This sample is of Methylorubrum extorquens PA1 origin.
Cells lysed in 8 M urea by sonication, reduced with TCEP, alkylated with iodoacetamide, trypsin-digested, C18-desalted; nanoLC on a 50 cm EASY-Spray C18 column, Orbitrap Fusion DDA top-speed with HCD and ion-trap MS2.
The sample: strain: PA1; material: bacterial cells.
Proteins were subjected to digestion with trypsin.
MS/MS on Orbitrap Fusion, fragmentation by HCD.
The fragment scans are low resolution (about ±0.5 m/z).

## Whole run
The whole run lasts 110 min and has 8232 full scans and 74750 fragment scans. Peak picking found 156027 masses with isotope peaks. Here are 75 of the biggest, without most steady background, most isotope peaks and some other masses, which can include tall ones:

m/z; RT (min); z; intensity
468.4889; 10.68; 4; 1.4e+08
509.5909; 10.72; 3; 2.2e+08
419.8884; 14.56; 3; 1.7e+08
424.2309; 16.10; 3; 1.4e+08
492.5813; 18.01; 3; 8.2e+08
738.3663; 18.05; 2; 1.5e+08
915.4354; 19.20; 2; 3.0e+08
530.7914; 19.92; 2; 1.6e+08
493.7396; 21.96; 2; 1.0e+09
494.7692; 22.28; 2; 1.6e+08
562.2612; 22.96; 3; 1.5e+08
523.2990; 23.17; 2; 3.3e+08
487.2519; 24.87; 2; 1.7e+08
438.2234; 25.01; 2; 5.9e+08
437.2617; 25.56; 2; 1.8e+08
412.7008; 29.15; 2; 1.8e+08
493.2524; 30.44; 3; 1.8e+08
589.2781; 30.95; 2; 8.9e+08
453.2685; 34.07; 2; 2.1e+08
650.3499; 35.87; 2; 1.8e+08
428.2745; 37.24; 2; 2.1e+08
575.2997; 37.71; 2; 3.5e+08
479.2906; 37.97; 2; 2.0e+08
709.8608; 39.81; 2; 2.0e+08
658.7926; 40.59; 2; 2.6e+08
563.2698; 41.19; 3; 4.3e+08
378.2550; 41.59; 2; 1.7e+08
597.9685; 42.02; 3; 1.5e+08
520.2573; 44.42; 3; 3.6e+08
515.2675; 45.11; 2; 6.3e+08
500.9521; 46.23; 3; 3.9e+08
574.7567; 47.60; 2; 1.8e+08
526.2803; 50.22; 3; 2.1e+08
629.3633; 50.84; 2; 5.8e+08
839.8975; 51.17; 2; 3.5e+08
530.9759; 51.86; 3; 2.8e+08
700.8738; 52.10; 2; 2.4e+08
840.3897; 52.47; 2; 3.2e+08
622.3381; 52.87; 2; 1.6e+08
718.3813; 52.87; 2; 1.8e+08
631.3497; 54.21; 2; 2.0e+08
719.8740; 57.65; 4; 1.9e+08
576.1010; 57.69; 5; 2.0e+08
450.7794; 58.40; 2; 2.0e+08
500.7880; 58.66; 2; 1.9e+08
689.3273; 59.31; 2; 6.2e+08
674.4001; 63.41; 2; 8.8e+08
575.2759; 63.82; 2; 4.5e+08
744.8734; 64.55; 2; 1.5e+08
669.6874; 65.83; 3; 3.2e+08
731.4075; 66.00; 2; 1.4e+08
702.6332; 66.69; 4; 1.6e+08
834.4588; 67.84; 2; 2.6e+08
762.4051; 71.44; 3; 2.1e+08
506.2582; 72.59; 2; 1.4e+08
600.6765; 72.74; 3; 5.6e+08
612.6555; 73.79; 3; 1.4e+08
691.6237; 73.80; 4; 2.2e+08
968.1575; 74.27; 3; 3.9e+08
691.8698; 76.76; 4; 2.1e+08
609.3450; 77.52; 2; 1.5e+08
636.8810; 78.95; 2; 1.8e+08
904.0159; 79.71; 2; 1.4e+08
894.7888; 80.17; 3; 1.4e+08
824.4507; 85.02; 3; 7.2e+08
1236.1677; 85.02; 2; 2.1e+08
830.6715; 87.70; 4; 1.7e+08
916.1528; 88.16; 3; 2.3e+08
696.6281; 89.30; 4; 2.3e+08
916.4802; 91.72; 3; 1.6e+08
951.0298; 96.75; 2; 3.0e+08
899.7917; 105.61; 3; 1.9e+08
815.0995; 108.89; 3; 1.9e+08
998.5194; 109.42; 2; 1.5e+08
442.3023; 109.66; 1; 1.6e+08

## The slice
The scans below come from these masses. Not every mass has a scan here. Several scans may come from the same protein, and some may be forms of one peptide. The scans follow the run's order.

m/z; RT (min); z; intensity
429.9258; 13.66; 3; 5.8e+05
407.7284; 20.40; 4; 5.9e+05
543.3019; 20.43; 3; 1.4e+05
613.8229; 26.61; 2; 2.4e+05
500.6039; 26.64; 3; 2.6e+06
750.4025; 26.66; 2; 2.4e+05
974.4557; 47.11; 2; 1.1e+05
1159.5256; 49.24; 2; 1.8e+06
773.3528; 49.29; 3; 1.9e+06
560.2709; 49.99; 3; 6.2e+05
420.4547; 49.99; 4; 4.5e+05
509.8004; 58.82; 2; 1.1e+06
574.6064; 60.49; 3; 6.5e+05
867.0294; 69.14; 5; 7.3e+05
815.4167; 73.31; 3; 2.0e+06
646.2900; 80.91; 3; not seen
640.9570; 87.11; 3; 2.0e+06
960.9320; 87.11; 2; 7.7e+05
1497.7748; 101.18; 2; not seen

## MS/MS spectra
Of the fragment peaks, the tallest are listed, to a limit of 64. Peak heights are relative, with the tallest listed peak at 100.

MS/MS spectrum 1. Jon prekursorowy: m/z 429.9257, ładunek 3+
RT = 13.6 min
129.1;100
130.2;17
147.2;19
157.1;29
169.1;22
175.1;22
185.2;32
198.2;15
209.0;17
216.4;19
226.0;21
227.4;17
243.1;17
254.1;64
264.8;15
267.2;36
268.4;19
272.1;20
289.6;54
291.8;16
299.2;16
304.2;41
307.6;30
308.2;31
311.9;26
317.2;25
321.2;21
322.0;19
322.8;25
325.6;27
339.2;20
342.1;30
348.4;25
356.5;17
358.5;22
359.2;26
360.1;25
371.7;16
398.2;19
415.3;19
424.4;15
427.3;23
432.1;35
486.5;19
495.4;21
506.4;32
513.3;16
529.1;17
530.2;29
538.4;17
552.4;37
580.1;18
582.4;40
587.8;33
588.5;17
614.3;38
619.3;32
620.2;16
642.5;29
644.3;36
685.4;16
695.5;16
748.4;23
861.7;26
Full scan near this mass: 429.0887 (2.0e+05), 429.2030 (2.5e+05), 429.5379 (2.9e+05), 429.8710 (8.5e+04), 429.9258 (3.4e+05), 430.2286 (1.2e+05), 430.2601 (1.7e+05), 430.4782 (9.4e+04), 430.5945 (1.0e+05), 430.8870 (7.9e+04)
Leading candidate: LANKLELGSSKK, 99%
From: Uncharacterized protein (BK022_18835, A0A1S1P4F2, Methylorubrum extorquens)
Assigned peaks: 129.1 y1-H2O | 254.1 y5++ | 552.4 y10++ | 587.8 y11++ | 185.2 b2 | 619.3 y6 | 506.4 y5 | 861.7 y8 | 427.3 b4 | 748.4 y7 | 495.4 y9++ | 147.2 y1 | 620.2 y6 isotope | 299.2 b3

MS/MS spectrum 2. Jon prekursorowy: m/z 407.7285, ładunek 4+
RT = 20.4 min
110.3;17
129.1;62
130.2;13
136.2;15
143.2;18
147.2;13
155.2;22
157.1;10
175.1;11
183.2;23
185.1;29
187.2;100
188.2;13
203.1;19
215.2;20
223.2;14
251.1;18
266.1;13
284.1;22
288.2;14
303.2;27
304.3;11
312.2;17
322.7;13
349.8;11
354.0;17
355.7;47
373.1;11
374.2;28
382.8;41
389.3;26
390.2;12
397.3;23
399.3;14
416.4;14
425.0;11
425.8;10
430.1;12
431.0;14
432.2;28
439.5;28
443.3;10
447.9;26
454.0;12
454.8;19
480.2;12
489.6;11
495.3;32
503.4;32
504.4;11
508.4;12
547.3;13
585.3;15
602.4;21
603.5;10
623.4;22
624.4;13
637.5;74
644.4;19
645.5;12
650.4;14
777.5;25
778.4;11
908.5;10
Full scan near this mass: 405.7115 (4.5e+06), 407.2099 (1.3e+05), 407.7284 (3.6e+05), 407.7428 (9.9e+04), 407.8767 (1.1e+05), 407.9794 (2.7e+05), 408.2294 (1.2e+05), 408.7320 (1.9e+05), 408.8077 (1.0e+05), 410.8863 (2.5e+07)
Leading candidate: KVGGEVHGLQPELHK, 99%
From: Cytochrome c1 (Mchl_2767, B7KPM0, Methylorubrum extorquens)
Assigned peaks: 129.1 y1-H2O | 382.8 b8++ | 503.4 b10++ | 439.5 b9++ | 397.3 y3 | 623.4 y5 | 284.1 y2 | 266.1 y2-H2O | 147.2 y1

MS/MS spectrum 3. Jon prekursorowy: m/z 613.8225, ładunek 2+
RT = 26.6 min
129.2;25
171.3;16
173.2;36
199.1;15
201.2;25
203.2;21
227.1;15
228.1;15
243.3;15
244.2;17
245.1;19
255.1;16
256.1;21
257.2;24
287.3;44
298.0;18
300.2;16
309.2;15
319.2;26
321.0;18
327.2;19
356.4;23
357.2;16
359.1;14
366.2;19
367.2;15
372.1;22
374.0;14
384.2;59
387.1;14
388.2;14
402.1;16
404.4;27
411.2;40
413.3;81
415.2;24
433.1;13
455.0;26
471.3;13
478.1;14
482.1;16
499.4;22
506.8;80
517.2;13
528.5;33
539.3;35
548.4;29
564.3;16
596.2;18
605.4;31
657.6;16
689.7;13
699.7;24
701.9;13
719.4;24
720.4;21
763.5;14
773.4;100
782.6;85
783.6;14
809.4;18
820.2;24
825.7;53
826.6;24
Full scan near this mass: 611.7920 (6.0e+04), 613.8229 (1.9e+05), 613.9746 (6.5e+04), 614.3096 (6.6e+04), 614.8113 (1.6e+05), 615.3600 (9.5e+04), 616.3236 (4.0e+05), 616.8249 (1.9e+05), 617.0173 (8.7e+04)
Leading candidate: GAGSEPAEIK[+43.0058]PK, 55%; or GAGSEPAEIKPK[+43.0058], 35%
From: Stringent starvation protein B (KEC54_15005, A0AAX3W985, Methylorubrum extorquens)
Assigned peaks for the first candidate: 413.3 y7++ | 384.2 b5-H2O | 825.7 y7 | 528.5 y4 | 129.2 b2 | 826.6 y7 isotope | 415.2 y3 | 499.4 b6 | 244.2 y2 | 402.1 b5 | 657.6 y5 | 478.1 y8++

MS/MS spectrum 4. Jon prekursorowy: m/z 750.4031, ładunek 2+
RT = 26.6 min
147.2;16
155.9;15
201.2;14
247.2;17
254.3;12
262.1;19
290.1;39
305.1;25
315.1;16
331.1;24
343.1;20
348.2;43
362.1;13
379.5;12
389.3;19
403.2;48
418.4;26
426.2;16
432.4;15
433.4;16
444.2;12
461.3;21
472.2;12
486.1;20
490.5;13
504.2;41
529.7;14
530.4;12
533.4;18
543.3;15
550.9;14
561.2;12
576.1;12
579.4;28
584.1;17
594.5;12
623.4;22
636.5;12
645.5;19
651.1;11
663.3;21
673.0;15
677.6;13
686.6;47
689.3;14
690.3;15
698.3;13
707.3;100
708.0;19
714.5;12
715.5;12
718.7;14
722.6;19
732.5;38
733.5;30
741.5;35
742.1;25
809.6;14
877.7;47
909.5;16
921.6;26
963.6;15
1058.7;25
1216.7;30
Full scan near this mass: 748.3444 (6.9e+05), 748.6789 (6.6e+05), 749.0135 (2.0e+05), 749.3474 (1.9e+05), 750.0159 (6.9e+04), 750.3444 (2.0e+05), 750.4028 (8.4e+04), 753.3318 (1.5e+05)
Leading candidate: VGGEVHGLQPELHK, 99%
From: Cytochrome c1 (Mchl_2767, B7KPM0, Methylorubrum extorquens)
Assigned peaks: 877.7 b9 | 741.5 parent-H2O++ | 1216.7 b12 | 579.4 b6 | 921.6 y8 | 1058.7 y9 | 623.4 y5 | 343.1 b4 | 147.2 y1 | 315.1 a4 | 561.2 b6-H2O | 636.5 b7

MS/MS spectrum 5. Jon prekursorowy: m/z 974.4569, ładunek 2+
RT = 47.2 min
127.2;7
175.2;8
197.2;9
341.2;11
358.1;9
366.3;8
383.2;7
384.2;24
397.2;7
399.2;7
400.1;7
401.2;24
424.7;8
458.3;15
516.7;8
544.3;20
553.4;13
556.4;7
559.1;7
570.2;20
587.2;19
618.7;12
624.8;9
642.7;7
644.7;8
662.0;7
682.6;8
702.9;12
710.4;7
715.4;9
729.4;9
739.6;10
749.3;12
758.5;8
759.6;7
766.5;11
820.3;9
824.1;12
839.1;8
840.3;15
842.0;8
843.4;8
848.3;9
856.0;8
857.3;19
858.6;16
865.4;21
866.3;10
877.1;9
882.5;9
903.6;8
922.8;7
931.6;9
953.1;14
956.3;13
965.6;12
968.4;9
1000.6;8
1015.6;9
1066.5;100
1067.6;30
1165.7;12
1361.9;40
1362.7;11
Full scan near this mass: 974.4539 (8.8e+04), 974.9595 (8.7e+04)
Leading candidate: NDK[+43.0058]GEPVVPETADQYSR, 45%; or [+43.0058]-NDKGEPVVPETADQYSR, 45%
From: Cytochrome c1 (Mchl_2767, B7KPM0, Methylorubrum extorquens)
Assigned peaks for the first candidate: 1066.5 y9 | 1361.9 y12 | 1067.6 y9 isotope | 384.2 b3-NH3 | 401.2 b3 | 865.4 b8-NH3 | 570.2 b5-NH3 | 587.2 b5 | 458.3 b4 | 840.3 y7 | 553.4 y4 | 1165.7 y10 | 965.6 parent-H2O++ | 766.5 b7-NH3 | 1362.7 y12 isotope | 739.6 y6 | 866.3 b8-NH3 isotope | 882.5 b8 | 175.2 y1 | 383.2 b3-H2O

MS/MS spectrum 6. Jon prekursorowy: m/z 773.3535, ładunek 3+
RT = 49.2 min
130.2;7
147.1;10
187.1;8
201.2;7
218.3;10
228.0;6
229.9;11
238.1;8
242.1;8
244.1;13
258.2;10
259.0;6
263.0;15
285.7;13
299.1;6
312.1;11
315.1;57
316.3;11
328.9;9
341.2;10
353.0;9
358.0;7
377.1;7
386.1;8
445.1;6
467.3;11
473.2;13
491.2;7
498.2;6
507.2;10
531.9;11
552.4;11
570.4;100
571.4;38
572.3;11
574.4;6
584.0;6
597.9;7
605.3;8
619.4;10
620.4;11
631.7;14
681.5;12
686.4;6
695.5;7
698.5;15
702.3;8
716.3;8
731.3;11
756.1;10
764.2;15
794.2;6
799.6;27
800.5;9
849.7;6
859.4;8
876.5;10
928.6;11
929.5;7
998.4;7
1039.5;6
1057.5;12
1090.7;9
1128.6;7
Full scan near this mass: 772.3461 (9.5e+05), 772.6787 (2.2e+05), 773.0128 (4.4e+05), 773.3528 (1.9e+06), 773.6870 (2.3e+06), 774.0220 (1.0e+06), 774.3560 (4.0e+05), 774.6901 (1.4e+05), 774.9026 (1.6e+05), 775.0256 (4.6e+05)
Leading candidate: FDLNEGAEGEQAEETQPSAPAK, 99%
From: Stringent starvation protein B (KEC54_15005, A0AAX3W985, Methylorubrum extorquens)
Assigned peaks: 570.4 y6 | 315.1 y3 | 571.4 y6 isotope | 799.6 y8 | 698.5 y7 | 263.0 b2 | 631.7 b12++ | 285.7 y6++ | 473.2 y5 or b4-NH3 | 1057.5 y10 | 552.4 y6-H2O | 928.6 y9 | 531.9 b10++ | 876.5 b8 | 147.1 y1 | 619.4 b5 | 218.3 y2 | 800.5 y8 isotope | 386.1 y4 | 859.4 b8-NH3 | 1128.6 y11 | 130.2 y1-NH3 | 929.5 y9 isotope | 201.2 y2-NH3 | 1039.5 y10-H2O

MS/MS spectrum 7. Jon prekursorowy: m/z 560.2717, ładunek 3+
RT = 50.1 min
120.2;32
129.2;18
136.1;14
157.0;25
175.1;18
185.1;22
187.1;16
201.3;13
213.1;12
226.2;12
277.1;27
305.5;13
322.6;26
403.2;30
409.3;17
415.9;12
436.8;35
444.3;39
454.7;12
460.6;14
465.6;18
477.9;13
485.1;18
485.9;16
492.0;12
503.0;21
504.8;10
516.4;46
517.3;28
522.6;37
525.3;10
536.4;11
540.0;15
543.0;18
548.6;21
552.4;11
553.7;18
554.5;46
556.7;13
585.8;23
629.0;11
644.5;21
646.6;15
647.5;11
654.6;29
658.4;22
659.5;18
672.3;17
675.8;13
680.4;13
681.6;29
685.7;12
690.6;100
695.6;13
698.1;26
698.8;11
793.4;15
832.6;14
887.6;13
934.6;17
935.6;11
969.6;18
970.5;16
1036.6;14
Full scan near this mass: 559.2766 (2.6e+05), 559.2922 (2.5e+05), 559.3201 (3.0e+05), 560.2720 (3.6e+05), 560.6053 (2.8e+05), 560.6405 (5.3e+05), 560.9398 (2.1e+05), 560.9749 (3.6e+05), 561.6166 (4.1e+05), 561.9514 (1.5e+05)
Leading candidate: EGLSGEHHFYISFR, 99%
From: Stringent starvation protein B (KEC54_15005, A0AAX3W985, Methylorubrum extorquens)
Assigned peaks: 690.6 y11++ | 444.3 b5 | 522.6 y4 | 120.2 imm. F | 175.1 y1 | 969.6 y7 | 409.3 y3 | 187.1 b2 | 832.6 y6 | 136.1 imm. Y | 685.7 y5

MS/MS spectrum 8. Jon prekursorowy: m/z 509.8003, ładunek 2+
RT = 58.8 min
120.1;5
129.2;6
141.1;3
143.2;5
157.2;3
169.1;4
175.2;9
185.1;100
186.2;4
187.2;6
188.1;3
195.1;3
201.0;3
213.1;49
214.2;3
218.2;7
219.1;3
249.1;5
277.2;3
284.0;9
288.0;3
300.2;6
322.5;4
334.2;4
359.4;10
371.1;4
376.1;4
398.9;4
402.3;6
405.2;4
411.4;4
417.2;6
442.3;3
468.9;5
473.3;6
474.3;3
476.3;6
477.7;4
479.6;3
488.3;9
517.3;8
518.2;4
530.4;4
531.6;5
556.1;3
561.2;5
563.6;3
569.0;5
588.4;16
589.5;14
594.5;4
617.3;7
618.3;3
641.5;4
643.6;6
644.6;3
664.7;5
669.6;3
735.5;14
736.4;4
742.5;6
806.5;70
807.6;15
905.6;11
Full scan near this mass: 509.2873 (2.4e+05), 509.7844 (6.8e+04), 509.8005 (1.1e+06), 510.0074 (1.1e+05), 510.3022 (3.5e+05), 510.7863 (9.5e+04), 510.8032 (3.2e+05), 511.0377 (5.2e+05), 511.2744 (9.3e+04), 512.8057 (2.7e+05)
Leading candidate: IVAFADALAK, 99%
From: Uncharacterized protein (BK022_18835, A0A1S1P4F2, Methylorubrum extorquens)
Assigned peaks: 185.1 a2 | 806.5 y8 | 213.1 b2 | 588.4 y6 | 807.6 y8 isotope | 735.5 y7 | 905.6 y9 | 359.4 y7-H2O++ | 284.0 b3 | 517.3 y5 | 218.2 y2 | 617.3 b6 | 402.3 y4 | 129.2 y1-H2O | 120.1 imm. F | 736.4 y7 isotope | 618.3 b6 isotope | 195.1 b2-H2O

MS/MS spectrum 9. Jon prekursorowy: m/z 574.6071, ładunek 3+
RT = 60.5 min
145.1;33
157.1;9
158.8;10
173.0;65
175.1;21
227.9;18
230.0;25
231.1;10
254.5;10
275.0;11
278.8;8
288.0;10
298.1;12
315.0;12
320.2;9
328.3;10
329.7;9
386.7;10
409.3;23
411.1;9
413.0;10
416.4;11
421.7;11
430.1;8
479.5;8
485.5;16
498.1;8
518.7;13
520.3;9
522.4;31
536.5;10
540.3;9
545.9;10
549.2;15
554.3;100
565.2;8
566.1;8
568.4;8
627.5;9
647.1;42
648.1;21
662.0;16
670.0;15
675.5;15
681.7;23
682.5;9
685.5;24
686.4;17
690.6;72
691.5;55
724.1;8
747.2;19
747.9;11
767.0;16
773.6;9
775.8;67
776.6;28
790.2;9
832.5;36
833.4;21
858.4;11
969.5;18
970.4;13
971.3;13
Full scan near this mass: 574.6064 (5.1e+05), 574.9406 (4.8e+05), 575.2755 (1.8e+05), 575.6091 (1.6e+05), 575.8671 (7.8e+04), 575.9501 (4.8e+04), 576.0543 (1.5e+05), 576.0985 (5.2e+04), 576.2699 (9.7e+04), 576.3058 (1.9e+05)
Relative to scan 7, the neutral mass is about 43.01 Da heavier. Recurring here: that scan's y1, y3, y4, y5, y6, y7 and y11++. Shifted by that mass: scan 7's b2 to 230.0.
Leading candidate: [+43.0058]-EGLSGEHHFYISFR, 90%
From: Stringent starvation protein B (KEC54_15005, A0AAX3W985, Methylorubrum extorquens)
Assigned peaks: 690.6 y11++ | 775.8 y13++ | 173.0 b1 | 647.1 y10++ | 832.5 y6 | 145.1 a1 | 522.4 y4 | 230.0 b2 | 685.5 y5 | 409.3 y3 | 175.1 y1 | 833.4 y6 isotope | 747.2 y12++ | 969.5 y7 | 485.5 y7++ | 970.4 y7 isotope | 430.1 b4 | 498.1 y12+++

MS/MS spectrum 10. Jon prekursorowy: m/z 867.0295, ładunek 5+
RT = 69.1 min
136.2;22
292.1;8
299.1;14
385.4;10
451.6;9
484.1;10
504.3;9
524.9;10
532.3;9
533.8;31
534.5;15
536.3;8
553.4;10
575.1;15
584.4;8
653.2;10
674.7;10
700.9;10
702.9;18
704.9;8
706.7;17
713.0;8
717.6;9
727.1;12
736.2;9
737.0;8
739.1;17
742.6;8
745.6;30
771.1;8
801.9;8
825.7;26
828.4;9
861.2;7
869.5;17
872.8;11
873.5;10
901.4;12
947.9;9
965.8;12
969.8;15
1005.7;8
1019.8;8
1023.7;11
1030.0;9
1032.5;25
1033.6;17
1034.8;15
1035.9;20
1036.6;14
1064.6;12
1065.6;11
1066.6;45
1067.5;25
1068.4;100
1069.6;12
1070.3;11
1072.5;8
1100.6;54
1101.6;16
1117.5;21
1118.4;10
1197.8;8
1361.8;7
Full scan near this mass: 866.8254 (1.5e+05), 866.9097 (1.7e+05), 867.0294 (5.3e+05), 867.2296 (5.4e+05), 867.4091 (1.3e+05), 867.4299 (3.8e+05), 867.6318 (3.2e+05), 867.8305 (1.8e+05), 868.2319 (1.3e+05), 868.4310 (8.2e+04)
Leading candidate: YYPGHVIAMPPPLSDGQLTYPKNDKGEPVVPETADQYSR picked at isotope +1, 90%
From: Cytochrome c1 (Mchl_2767, B7KPM0, Methylorubrum extorquens)
Assigned peaks: 1100.6 y30+++ or b20++ | 1066.6 y9 | 533.8 y9++ | 1067.5 y9 isotope | 1032.5 b9 | 739.1 y6 | 1033.6 b9 isotope | 299.1 a2 | 901.4 b8 | 965.8 y26+++ | 553.4 y4 | 536.3 y4-NH3 | 1197.8 y21++ | 1019.8 b19++ | 1361.8 y12

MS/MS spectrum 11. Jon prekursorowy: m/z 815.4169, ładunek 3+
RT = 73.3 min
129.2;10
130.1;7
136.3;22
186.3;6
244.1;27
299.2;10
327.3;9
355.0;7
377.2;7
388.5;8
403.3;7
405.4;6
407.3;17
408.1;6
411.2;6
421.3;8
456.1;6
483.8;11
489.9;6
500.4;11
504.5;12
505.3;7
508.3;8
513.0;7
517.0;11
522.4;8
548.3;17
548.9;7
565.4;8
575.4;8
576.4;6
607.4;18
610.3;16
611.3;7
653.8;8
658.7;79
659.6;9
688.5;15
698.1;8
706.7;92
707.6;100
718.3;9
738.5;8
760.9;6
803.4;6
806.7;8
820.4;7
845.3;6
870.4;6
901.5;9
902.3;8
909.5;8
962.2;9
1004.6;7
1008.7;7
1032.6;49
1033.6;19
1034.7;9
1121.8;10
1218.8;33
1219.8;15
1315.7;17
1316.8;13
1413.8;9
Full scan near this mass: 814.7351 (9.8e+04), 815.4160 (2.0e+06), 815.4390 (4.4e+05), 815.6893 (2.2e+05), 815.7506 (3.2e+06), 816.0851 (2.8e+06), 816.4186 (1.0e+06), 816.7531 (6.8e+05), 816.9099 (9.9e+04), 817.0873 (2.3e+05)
Leading candidate: YYPGHVIAMPPPLSDGQLTYPK, 99%
From: Cytochrome c1 (Mchl_2767, B7KPM0, Methylorubrum extorquens)
Assigned peaks: 706.7 y13++ or y20+++ | 658.7 y12++ | 1032.6 b9 | 1218.8 y11 | 136.3 imm. Y | 1033.6 b9 isotope | 1315.7 y12 | 407.3 y3 | 610.3 y11++ | 1219.8 y11 isotope | 1316.8 y12 isotope | 517.0 b9++ | 299.2 a2 | 129.2 y1-H2O | 1121.8 y10 | 327.3 b2 | 901.5 b8 | 698.1 y13-H2O++ | 806.7 y7 | 508.3 y4 | 565.4 b10++ | 1008.7 y9 | 1004.6 a9

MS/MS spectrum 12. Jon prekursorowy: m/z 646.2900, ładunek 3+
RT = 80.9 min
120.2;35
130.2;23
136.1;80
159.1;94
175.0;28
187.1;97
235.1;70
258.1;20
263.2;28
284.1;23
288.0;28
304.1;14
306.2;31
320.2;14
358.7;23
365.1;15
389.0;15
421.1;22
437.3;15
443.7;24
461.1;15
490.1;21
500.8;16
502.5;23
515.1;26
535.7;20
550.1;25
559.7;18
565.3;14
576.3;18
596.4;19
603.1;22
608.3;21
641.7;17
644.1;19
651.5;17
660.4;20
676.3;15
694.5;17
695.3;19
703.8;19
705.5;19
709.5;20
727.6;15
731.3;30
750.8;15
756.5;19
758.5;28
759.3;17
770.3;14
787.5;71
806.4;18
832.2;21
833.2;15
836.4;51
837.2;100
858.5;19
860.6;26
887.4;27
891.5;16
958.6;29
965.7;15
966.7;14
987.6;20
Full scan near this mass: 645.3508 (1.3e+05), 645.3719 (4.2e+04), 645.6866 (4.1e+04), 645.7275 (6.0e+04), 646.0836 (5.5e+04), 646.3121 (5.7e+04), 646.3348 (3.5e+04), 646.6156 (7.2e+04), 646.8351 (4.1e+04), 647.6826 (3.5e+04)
Leading candidate: DVSAFMAWAAEPHM[+15.9949]MAR, 55%; or DVSAFMAWAAEPHMM[+15.9949]AR, 40%
From: Cytochrome c1 (Mchl_2767, B7KPM0, Methylorubrum extorquens)
Assigned peaks for the first candidate: 187.1 a2 | 159.1 imm. W | 120.2 imm. F | 958.6 y8 | 758.5 y6 | 175.0 y1 | 887.4 y7 | 608.3 y10++ or y16+++ | 709.5 y12++ | 644.1 y11++ | 759.3 y6 isotope

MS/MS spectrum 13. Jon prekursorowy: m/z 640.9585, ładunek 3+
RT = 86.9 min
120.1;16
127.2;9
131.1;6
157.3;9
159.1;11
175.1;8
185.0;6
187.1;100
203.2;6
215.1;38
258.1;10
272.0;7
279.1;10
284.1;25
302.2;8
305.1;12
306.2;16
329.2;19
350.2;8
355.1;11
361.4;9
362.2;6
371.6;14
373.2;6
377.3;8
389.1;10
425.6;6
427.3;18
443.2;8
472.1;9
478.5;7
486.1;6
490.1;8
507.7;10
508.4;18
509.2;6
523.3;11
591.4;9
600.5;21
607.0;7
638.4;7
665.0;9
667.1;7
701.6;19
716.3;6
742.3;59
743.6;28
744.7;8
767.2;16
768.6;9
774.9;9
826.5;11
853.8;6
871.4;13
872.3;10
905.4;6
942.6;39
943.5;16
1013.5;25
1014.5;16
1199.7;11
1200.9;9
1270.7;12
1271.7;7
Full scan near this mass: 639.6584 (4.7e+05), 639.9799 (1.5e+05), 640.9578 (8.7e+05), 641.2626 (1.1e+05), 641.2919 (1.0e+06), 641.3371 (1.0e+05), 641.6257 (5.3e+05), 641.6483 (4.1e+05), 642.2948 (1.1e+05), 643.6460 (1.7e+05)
Leading candidate: DVSAFMAWAAEPHMMAR, 99%
From: Cytochrome c1 (Mchl_2767, B7KPM0, Methylorubrum extorquens)
Assigned peaks: 187.1 a2 | 742.3 y6 | 942.6 y8 | 215.1 b2 | 1013.5 y9 | 284.1 b3-H2O | 600.5 y10++ | 701.6 y12++ | 508.4 y4 | 120.1 imm. F | 943.5 y8 isotope | 1014.5 y9 isotope | 871.4 y7 | 1270.7 y11 | 159.1 imm. W | 1199.7 y10 | 355.1 b4-H2O | 507.7 y9++ | 472.1 y8++ | 1200.9 y10 isotope | 591.4 y10-H2O++ | 774.9 y13++ | 490.1 b9++ or y4-H2O | 175.1 y1 | 377.3 y3 | 302.2 b3 | 1271.7 y11 isotope | 853.8 y15++ | 373.2 b4 | 509.2 y4 isotope

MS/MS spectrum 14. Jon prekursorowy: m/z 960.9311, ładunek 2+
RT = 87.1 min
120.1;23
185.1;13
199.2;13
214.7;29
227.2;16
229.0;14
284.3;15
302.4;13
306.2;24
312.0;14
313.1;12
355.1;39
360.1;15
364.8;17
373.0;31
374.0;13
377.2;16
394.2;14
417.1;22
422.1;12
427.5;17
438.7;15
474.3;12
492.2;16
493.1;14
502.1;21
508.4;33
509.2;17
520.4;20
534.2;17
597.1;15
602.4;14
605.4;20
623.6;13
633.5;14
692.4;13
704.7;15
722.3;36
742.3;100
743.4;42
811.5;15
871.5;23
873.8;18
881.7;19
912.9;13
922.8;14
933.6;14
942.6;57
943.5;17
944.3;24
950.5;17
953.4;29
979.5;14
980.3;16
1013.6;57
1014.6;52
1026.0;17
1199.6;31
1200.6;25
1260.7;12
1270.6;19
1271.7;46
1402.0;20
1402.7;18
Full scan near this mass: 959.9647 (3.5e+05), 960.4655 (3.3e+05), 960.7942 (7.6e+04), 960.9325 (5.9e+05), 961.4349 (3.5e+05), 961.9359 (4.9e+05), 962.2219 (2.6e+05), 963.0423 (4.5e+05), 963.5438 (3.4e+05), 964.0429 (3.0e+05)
Same neutral mass as scan 13, in a different charge state and at about the same time. Recurring here: scan 13's y3, y4, y6, y7, y8, y9, y10 and y11.
Leading candidate: DVSAFMAWAAEPHMMAR, 99%
From: Cytochrome c1 (Mchl_2767, B7KPM0, Methylorubrum extorquens)
Assigned peaks: 742.3 y6 | 942.6 y8 | 1013.6 y9 | 743.4 y6 isotope | 355.1 b4-H2O | 722.3 b7 | 508.4 y4 | 1199.6 y10 | 373.0 b4 | 1200.6 y10 isotope | 120.1 imm. F | 871.5 y7 | 520.4 b5 | 1270.6 y11 | 943.5 y8 isotope | 377.2 y3 | 492.2 a5 | 284.3 b3-H2O | 360.1 y3-NH3 | 979.5 b9 | 633.5 b6-H2O | 302.4 b3

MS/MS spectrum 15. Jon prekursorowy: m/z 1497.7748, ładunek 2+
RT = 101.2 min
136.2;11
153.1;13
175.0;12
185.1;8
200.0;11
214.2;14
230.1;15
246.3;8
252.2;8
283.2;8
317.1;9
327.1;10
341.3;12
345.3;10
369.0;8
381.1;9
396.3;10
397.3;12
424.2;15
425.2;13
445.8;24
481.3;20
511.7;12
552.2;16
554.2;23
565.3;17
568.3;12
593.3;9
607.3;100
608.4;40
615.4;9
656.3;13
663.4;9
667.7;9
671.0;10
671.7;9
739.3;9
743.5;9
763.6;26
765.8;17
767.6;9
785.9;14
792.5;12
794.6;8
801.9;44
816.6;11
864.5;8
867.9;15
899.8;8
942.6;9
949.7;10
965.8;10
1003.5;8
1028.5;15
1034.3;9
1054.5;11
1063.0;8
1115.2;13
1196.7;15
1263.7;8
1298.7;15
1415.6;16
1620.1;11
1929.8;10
Leading candidate: NLLPVQVLMGNSSFNTGTSISAGVPTYAR, 90%
From: Uncharacterized protein (BK022_18835, A0A1S1P4F2, Methylorubrum extorquens)
Assigned peaks: 607.3 y5 | 608.4 y5 isotope | 763.6 y7 | 175.0 y1 | 341.3 b3 | 200.0 a2 | 136.2 imm. Y | 965.8 y19++ | 1929.8 y19 | 1034.3 y10 | 246.3 y2

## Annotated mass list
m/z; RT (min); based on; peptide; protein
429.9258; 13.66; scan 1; LANKLELGSSKK; Uncharacterized protein (A0A1S1P4F2)
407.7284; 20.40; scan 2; KVGGEVHGLQPELHK; Cytochrome c1 (B7KPM0)
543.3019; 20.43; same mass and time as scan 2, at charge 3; KVGGEVHGLQPELHK; Cytochrome c1 (B7KPM0)
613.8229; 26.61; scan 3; GAGSEPAEIK[+43.0058]PK (site uncertain); Stringent starvation protein B (A0AAX3W985)
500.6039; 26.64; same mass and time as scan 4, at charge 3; VGGEVHGLQPELHK; Cytochrome c1 (B7KPM0)
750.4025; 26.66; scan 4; VGGEVHGLQPELHK; Cytochrome c1 (B7KPM0)
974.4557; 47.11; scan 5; NDK[+43.0058]GEPVVPETADQYSR (site uncertain); Cytochrome c1 (B7KPM0)
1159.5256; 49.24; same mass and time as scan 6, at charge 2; FDLNEGAEGEQAEETQPSAPAK; Stringent starvation protein B (A0AAX3W985)
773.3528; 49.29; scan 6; FDLNEGAEGEQAEETQPSAPAK; Stringent starvation protein B (A0AAX3W985)
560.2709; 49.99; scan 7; EGLSGEHHFYISFR; Stringent starvation protein B (A0AAX3W985)
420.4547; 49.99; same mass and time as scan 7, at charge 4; EGLSGEHHFYISFR; Stringent starvation protein B (A0AAX3W985)
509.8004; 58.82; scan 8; IVAFADALAK; Uncharacterized protein (A0A1S1P4F2)
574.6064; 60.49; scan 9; [+43.0058]-EGLSGEHHFYISFR; Stringent starvation protein B (A0AAX3W985)
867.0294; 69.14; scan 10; YYPGHVIAMPPPLSDGQLTYPKNDKGEPVVPETADQYSR picked at isotope +1; Cytochrome c1 (B7KPM0)
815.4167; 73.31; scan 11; YYPGHVIAMPPPLSDGQLTYPK; Cytochrome c1 (B7KPM0)
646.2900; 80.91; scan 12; DVSAFMAWAAEPHM[+15.9949]MAR (site uncertain); Cytochrome c1 (B7KPM0)
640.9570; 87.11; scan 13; DVSAFMAWAAEPHMMAR; Cytochrome c1 (B7KPM0)
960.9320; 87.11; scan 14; DVSAFMAWAAEPHMMAR; Cytochrome c1 (B7KPM0)
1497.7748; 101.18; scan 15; NLLPVQVLMGNSSFNTGTSISAGVPTYAR; Uncharacterized protein (A0A1S1P4F2)

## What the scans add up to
- Scans 1, 8 and 15: 3 peptides of Uncharacterized protein (BK022_18835, A0A1S1P4F2, Methylorubrum extorquens). These scans cover residues 214-225, 320-348 and 351-360 of its 361 residues.
- Scans 2, 4, 5, 10, 11, 12, 13 and 14: 6 peptides of Cytochrome c1 (Mchl_2767, B7KPM0, Methylorubrum extorquens). These scans cover residues 198-253 and 281-295 of its 297 residues.
- Scans 3, 6, 7 and 9: 3 peptides of Stringent starvation protein B (KEC54_15005, A0AAX3W985, Methylorubrum extorquens). These scans cover residues 30-43, 115-136 and 141-152 of its 217 residues.